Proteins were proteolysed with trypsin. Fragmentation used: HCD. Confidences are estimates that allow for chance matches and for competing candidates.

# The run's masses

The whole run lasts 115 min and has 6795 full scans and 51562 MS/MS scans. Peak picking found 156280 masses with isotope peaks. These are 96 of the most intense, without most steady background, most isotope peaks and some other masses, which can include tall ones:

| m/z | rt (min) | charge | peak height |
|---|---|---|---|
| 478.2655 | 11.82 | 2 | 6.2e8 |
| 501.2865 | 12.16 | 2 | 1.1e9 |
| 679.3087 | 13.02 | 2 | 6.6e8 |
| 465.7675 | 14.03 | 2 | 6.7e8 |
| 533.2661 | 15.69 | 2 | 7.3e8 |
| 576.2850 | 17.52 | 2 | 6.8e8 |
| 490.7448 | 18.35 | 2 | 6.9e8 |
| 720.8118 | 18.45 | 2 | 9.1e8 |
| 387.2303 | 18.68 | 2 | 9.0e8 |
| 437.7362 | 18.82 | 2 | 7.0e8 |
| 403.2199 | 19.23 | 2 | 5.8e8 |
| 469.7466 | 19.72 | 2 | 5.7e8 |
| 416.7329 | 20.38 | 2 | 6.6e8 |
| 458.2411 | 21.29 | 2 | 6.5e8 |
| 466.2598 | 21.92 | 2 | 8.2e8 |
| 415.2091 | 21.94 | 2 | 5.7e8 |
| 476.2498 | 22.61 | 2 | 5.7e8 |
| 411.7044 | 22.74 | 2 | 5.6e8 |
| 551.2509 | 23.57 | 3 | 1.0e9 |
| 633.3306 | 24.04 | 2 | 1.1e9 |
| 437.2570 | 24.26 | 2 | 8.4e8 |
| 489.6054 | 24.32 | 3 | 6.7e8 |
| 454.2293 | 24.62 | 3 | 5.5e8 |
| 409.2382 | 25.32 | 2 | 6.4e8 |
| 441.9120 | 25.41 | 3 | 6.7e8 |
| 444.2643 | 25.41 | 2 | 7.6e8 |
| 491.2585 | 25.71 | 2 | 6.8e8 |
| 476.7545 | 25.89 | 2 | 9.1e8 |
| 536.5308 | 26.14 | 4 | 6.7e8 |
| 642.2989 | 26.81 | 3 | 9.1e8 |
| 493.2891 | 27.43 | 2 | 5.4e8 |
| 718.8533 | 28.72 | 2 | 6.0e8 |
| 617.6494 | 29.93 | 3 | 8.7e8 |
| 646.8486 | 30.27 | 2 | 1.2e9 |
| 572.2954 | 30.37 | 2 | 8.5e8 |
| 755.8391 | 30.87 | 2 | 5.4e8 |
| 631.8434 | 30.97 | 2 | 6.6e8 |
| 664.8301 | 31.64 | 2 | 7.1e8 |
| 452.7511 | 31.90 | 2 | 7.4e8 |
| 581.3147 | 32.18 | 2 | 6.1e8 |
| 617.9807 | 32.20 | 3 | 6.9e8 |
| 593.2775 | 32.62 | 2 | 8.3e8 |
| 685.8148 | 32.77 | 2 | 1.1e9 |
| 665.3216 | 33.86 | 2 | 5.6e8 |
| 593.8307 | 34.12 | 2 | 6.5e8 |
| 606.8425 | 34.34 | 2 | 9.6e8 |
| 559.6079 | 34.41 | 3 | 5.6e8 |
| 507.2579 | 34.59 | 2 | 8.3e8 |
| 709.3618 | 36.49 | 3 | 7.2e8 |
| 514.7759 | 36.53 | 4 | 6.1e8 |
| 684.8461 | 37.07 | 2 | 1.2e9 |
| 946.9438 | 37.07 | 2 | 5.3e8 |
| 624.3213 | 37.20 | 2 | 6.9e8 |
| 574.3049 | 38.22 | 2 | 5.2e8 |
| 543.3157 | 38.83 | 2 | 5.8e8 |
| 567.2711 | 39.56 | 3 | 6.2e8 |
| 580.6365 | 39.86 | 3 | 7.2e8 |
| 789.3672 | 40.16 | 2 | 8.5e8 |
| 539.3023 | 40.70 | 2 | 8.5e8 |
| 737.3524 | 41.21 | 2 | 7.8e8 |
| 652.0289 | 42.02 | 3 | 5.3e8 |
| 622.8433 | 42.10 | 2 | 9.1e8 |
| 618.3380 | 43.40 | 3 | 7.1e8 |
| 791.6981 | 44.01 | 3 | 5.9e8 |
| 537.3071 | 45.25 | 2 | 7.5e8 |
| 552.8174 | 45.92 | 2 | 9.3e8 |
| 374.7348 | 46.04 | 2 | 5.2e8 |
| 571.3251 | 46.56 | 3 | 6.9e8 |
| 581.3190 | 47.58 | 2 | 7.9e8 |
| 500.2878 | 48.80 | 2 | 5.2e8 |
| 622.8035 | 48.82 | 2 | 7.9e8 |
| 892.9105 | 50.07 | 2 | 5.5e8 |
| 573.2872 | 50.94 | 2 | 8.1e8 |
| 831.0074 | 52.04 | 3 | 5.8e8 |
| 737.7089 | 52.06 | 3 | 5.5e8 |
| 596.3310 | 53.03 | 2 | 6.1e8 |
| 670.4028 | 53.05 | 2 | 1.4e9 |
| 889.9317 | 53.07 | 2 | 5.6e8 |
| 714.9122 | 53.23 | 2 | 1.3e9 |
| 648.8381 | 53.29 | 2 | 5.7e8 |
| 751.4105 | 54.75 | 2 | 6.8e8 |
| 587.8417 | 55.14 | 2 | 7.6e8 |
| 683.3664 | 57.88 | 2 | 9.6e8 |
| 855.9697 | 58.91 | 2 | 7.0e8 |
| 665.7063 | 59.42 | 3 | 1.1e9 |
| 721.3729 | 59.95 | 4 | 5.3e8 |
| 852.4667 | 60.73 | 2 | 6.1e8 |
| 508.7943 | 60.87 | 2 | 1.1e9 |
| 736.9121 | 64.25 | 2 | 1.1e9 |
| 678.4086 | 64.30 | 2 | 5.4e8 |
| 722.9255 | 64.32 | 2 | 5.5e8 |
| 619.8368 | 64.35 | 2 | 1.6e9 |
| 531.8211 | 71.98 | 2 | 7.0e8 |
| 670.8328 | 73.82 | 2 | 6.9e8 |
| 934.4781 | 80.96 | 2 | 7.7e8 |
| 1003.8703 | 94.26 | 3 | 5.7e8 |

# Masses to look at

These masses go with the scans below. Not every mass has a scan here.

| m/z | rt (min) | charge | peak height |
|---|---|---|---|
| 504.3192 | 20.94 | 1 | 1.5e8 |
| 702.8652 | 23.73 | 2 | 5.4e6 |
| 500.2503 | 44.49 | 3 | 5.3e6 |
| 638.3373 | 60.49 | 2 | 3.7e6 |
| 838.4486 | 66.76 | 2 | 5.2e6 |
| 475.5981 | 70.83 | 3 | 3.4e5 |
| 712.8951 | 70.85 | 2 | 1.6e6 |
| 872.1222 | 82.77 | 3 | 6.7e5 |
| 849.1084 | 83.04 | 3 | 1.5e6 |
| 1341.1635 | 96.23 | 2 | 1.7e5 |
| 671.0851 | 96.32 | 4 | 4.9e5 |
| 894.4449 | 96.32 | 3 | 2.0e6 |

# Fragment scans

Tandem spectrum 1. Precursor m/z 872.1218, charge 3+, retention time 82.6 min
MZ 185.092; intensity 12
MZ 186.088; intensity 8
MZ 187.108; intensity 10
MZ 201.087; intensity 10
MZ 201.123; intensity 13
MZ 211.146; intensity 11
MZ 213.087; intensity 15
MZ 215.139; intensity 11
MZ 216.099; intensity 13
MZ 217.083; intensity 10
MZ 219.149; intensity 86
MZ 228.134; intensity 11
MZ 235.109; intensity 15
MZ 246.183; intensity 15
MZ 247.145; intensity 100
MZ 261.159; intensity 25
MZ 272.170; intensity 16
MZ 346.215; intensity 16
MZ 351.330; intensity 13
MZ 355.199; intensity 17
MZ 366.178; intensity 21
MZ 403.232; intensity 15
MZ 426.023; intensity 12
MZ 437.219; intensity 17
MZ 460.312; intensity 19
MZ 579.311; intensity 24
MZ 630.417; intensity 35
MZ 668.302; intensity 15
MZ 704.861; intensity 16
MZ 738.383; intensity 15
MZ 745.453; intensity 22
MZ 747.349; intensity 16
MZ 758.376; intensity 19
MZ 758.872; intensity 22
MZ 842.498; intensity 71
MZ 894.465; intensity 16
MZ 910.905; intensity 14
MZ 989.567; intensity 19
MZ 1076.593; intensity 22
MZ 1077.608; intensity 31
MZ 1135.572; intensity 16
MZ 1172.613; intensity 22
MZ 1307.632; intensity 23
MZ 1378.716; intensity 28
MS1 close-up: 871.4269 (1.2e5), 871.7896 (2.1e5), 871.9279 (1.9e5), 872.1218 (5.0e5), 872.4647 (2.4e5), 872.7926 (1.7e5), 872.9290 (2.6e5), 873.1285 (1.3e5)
Candidates:
1) VFVYFTDHGAVGMISFPDGILTVK at M+1 (90%)
Peak labels:
185.092	int PD-CO
201.123	int IS
213.087	int PD
215.139	int LT
217.083	int TD
219.149	a_2
228.134	int GAV
235.109	int SF
246.183	y_2
247.145	b_2
346.215	b_3
460.312	y_4
630.417	y_6
745.453	y_7
842.498	y_8
989.567	y_9
1076.593	y_10

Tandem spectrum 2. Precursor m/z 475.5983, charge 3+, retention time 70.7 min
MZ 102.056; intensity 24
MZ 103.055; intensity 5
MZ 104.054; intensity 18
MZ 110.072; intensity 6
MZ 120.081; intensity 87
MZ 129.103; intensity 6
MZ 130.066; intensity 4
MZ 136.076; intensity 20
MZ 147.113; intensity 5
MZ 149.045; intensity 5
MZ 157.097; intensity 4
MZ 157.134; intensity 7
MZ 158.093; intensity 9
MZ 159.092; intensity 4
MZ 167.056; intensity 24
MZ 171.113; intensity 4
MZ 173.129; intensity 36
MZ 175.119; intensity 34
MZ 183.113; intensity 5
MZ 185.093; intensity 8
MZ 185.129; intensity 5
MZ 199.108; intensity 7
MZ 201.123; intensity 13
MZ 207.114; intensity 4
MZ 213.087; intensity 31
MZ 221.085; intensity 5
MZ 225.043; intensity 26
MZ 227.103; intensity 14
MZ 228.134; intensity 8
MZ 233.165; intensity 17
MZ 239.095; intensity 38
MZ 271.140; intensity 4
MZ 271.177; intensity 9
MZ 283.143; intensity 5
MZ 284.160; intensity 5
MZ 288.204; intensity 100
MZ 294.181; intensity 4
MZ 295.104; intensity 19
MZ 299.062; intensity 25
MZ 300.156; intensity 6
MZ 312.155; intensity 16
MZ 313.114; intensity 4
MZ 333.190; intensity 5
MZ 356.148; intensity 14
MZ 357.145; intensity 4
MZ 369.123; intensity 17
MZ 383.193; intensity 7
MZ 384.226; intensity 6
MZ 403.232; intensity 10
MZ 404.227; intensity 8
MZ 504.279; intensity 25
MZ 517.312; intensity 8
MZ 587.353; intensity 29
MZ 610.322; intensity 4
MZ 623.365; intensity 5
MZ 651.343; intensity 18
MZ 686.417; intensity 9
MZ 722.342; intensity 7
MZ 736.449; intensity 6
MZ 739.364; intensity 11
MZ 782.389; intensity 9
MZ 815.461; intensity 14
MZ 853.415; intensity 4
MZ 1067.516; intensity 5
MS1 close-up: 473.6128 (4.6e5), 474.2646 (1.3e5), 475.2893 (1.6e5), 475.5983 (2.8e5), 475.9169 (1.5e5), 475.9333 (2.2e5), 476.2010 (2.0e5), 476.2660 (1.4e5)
Candidates:
1) LGVNPEEVLADLR (99%)
Peak labels:
102.056	imm(E)
158.093	y_1-NH3
171.113	b_2
175.119	y_1
271.140	int GVN
271.177	y_2-NH3
288.204	y_2
294.181	y_5^2
300.156	int LAD
356.148	int PEE
384.226	b_4
403.232	y_3
587.353	y_5
610.322	b_6
686.417	y_6
722.342	b_7-NH3
739.364	b_7
815.461	y_7

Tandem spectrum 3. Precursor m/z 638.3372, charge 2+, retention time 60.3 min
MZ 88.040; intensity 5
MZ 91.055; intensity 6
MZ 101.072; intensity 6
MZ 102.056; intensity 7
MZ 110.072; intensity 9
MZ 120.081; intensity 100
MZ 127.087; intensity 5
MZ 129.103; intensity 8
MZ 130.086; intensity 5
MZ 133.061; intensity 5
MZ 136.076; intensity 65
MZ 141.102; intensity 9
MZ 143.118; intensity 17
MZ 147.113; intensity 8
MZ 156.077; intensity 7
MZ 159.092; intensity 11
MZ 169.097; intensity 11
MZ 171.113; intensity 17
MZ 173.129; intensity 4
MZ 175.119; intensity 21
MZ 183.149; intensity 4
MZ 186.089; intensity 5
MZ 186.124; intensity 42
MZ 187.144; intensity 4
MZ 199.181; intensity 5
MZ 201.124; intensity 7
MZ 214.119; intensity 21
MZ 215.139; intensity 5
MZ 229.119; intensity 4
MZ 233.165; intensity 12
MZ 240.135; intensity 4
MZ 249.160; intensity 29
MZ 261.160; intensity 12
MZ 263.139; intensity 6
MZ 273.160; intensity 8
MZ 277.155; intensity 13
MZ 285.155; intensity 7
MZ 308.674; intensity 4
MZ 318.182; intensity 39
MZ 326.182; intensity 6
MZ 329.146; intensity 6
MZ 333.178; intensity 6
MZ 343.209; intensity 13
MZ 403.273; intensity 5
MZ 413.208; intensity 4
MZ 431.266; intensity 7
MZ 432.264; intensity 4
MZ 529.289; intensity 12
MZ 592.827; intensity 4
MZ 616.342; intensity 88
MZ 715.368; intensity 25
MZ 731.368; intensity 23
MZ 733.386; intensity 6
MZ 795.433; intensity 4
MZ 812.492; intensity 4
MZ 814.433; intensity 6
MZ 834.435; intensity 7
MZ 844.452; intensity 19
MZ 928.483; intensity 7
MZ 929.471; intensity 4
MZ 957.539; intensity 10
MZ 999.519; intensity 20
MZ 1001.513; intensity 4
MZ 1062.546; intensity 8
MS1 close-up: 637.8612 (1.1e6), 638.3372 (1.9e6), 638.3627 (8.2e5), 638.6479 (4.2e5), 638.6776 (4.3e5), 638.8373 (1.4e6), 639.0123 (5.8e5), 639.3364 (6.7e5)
Candidates:
1) YLANVWWPAR (99%)
Peak labels:
136.076	imm(Y)
159.092	imm(W)
175.119	y_1
249.160	a_2
277.155	b_2
285.155	int ANV
326.182	y_3-NH3
343.209	y_3
529.289	y_4
715.368	y_5
814.433	y_6
928.483	y_7
999.519	y_8
Likely co-fragmented peptide: GLFLIDPSGTVR/2 at m/z 637.86, with b_2 171.113, b_3 318.182, b_4 431.266, y_6 616.342, y_7 731.368, y_8 844.452, y_9 957.539

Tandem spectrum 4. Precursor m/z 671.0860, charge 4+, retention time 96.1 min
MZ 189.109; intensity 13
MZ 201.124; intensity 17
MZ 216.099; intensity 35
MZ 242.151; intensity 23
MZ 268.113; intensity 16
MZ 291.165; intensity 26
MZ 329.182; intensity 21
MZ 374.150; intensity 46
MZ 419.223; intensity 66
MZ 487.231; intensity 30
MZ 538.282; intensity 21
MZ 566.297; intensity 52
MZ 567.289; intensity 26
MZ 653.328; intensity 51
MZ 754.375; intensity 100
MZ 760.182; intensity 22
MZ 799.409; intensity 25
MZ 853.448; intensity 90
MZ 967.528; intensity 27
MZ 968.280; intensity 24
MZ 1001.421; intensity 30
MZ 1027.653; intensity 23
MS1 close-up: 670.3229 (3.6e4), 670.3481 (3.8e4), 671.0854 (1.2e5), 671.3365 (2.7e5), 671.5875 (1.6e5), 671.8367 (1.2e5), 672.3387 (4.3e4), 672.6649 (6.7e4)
Candidates:
1) MNQIDEDATLSQLANALVTSFGASGK (90%)
Peak labels:
201.124	int LS
216.099	int SQ
242.151	int QI
291.165	y_3
329.182	int LSQ
374.150	b_3
419.223	y_5
487.231	b_4
566.297	y_6
653.328	y_7
754.375	y_8
853.448	y_9

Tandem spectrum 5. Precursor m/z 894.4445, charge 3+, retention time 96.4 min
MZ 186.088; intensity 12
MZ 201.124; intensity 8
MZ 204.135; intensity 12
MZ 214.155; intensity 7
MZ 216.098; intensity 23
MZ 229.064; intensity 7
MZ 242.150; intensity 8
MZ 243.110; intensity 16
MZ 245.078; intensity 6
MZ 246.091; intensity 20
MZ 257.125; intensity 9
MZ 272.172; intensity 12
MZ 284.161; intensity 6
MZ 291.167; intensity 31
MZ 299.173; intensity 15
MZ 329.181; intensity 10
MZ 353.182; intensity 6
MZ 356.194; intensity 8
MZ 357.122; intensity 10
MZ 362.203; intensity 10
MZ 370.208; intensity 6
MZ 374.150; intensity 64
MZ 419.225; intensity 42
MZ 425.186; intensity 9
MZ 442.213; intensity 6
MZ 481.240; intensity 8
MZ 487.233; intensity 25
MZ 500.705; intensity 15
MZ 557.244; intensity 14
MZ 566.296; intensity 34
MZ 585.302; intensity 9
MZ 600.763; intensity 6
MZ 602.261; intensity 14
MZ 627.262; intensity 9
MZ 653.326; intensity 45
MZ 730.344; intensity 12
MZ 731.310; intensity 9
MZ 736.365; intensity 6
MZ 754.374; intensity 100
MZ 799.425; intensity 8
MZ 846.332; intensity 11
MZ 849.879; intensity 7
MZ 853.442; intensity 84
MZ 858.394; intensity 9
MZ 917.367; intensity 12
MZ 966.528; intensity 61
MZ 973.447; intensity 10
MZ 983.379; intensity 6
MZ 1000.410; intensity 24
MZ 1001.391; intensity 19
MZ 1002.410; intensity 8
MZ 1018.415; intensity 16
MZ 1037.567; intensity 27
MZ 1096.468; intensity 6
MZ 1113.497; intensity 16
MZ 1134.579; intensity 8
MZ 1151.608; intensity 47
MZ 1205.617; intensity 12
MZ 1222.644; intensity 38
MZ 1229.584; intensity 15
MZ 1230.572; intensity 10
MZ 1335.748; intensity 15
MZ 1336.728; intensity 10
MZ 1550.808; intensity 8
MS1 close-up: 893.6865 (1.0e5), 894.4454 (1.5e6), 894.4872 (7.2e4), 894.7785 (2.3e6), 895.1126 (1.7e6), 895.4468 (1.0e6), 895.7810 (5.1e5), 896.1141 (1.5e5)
The same neutral mass as scan 4, in a different charge state and at about the same time. The peaks in common include scan 4's b_3, b_4, y_3, y_5, y_6, y_7, y_8 and y_9.
Candidates:
1) MNQIDEDATLSQLANALVTSFGASGK (99%)
Peak labels:
186.088	int AN
201.124	int LS
204.135	y_2
214.155	int QI-CO
216.098	int SQ
229.064	b_2-NH3
242.150	int QI
243.110	int NQ
245.078	int DE
246.091	b_2
257.125	int ANA
291.167	y_3
299.173	int LAN
329.181	int LSQ
356.194	int NQI
357.122	b_3-NH3
362.203	y_4
370.208	int LANA
374.150	b_3
419.225	y_5
487.233	b_4
566.296	y_6
602.261	b_5
653.326	y_7
731.310	b_6
736.365	y_8-H2O
754.374	y_8
846.332	b_7
853.442	y_9
917.367	b_8
966.528	y_10
1000.410	b_9-H2O
1001.391	b_9-NH3
1018.415	b_9
1037.567	y_11
1113.497	b_10-H2O
1134.579	y_12-NH3
1151.608	y_12
1205.617	y_13-NH3
1222.644	y_13
1550.808	y_16

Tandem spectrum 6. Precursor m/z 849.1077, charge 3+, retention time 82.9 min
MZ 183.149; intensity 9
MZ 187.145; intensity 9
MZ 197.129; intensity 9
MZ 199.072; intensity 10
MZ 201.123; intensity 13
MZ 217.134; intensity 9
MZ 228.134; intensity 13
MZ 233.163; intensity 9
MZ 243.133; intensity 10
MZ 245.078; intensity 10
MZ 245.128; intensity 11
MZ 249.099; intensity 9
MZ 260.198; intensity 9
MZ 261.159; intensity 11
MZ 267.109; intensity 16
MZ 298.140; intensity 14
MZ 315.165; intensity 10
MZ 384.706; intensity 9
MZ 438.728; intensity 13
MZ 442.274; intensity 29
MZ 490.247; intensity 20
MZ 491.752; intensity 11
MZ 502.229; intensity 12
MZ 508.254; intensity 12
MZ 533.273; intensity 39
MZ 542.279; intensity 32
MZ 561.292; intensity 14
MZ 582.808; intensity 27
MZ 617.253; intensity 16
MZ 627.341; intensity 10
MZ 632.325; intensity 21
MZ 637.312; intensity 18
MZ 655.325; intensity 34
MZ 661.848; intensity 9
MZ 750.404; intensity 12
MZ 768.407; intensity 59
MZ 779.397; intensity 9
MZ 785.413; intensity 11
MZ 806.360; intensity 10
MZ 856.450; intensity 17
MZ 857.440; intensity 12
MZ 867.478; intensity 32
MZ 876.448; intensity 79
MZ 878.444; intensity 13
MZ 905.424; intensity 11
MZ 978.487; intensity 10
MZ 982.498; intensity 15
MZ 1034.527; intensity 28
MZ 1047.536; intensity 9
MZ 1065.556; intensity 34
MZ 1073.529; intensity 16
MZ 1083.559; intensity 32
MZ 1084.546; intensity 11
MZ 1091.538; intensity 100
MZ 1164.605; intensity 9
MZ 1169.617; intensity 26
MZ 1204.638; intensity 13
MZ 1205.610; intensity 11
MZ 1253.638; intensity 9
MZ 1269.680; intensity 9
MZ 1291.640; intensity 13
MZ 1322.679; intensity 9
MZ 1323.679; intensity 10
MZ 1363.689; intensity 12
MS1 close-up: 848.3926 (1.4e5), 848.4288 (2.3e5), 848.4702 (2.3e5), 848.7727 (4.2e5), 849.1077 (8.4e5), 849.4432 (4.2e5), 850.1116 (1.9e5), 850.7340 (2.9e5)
Candidates:
1) EHGALFLVDTVASLGGTPFAADDLK at M+1 (99%)
Peak labels:
201.123	int TV
217.134	int PF-CO
228.134	int LGG
245.128	int PF
249.099	b_2-H2O
260.198	y_2
261.159	int LF
267.109	b_2
315.165	int SLGG
384.706	b_7^2
438.728	y_8^2
490.247	y_4
491.752	b_9^2
502.229	int PFAAD
508.254	b_5
533.273	b_10-H2O^2
542.279	b_10^2
561.292	y_5
582.808	b_11-H2O^2
627.341	b_12^2
632.325	y_6
637.312	b_6-H2O
655.325	b_6
661.848	b_13-H2O^2
750.404	b_7-H2O
768.407	b_7
779.397	y_7
867.478	b_8
876.448	y_8
982.498	b_9
1034.527	y_10
1065.556	b_10-H2O
1073.529	y_11-H2O
1083.559	b_10
1091.538	y_11
1164.605	b_11-H2O
1204.638	y_12
1253.638	b_12
1291.640	y_13
1322.679	b_13-H2O
1323.679	b_13-H2O iso1

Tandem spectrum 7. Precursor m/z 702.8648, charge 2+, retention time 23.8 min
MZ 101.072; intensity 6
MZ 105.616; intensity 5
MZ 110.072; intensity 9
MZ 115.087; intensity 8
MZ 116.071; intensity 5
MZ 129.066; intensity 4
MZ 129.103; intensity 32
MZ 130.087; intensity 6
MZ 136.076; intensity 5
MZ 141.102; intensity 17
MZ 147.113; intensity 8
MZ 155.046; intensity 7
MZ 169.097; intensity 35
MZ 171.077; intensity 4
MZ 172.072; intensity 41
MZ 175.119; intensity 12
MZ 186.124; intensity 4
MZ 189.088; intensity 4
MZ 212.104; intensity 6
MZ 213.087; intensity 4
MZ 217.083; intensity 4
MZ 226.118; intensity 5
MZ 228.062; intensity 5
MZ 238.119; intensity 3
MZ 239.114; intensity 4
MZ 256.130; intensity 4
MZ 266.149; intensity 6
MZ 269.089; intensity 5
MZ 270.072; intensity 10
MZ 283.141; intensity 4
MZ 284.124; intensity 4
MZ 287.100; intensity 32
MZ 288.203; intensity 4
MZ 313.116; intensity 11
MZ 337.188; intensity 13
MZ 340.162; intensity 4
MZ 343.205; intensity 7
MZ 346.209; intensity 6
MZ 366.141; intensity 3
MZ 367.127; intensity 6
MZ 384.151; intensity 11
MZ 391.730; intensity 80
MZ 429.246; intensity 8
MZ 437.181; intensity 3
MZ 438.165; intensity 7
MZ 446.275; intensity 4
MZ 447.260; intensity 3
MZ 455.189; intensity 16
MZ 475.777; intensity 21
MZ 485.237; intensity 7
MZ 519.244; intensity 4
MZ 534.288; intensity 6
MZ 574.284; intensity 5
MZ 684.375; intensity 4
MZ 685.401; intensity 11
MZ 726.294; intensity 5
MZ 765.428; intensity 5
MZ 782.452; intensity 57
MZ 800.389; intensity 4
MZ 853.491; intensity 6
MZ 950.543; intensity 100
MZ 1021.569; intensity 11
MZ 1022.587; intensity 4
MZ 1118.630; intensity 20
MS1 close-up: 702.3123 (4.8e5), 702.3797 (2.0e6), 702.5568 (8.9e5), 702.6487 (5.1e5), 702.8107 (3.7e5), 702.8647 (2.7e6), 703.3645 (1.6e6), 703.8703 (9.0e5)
Candidates:
1) NGDPAPAPPAAGTIR (99%)
Peak labels:
101.072	int AG-CO
129.066	int AG
141.102	int PA-CO
155.046	b_2-NH3
169.097	int PA
172.072	b_2
175.119	y_1
213.087	int DP
266.149	int PAP
269.089	b_3-H2O
270.072	b_3-NH3
284.124	int DPA
287.100	b_3
288.203	y_2
337.188	int PAPA
343.205	y_7^2
366.141	b_4-H2O
367.127	b_4-NH3
384.151	b_4
391.730	y_8^2
429.246	y_4-NH3
437.181	b_5-H2O
438.165	b_5-NH3
446.275	y_4
455.189	b_5
475.777	y_10^2
685.401	y_7
765.428	y_8-NH3
782.452	y_8
853.491	y_9
950.543	y_10
1118.630	y_12

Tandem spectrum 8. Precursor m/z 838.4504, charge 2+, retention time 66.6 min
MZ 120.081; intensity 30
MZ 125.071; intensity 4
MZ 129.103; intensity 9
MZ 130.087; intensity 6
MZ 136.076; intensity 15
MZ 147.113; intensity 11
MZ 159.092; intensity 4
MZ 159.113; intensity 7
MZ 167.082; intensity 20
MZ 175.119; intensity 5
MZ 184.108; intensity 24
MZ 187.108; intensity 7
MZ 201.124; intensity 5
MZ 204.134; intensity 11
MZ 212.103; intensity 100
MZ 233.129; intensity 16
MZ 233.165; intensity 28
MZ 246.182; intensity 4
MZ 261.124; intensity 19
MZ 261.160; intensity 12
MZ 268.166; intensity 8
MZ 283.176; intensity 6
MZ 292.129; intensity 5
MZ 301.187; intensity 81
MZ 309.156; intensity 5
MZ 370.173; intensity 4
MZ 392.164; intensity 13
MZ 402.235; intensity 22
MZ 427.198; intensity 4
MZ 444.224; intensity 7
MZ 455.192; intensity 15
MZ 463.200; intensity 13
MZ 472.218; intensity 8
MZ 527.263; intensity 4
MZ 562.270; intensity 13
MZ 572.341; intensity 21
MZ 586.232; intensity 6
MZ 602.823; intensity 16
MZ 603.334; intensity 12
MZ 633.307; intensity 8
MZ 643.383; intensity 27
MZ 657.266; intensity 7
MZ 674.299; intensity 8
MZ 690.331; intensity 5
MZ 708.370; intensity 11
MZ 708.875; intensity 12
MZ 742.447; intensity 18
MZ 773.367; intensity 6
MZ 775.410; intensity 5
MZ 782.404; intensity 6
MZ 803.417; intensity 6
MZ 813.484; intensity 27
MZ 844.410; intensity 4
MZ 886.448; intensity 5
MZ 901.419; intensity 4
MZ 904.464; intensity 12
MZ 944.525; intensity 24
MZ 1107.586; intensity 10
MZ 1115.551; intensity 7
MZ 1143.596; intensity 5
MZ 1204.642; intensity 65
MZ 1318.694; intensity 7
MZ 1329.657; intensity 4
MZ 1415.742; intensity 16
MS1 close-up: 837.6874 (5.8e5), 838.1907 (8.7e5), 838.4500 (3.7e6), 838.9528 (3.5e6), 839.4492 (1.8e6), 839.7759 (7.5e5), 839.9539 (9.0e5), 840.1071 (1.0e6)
Candidates:
1) IFPNPYMAVAGLTPGK (99%)
Peak labels:
120.081	imm(F)
129.103	y_1-H2O
130.087	y_1-NH3
136.076	imm(Y)
147.113	y_1
184.108	int PN-CO
187.108	y_2-NH3
204.134	y_2
212.103	int PN
233.129	int PY-CO
233.165	a_2
261.124	int PY
261.160	b_2
283.176	y_3-H2O
301.187	y_3
309.156	int PNP
392.164	int PYM
402.235	y_4
463.200	int PYMA
472.218	int PNPY
562.270	int PYMAV
572.341	y_6
602.823	y_12^2
633.307	int PYMAVA
643.383	y_7
674.299	int PNPYMA
708.370	y_14^2
708.875	y_14^2 iso1
742.447	y_8
813.484	y_9
944.525	y_10
1107.586	y_11
1204.642	y_12
1318.694	y_13
1415.742	y_14

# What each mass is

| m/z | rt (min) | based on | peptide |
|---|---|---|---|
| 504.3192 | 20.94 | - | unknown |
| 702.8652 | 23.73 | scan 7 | NGDPAPAPPAAGTIR |
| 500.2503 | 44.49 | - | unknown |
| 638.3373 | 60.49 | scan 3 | YLANVWWPAR |
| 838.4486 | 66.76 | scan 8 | IFPNPYMAVAGLTPGK |
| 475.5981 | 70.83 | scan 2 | LGVNPEEVLADLR |
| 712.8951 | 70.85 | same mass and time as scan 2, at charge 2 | LGVNPEEVLADLR |
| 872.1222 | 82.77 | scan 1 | VFVYFTDHGAVGMISFPDGILTVK at M+1 |
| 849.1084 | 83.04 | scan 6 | EHGALFLVDTVASLGGTPFAADDLK at M+1 |
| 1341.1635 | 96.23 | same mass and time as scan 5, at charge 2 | MNQIDEDATLSQLANALVTSFGASGK |
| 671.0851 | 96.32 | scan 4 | MNQIDEDATLSQLANALVTSFGASGK |
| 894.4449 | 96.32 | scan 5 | MNQIDEDATLSQLANALVTSFGASGK |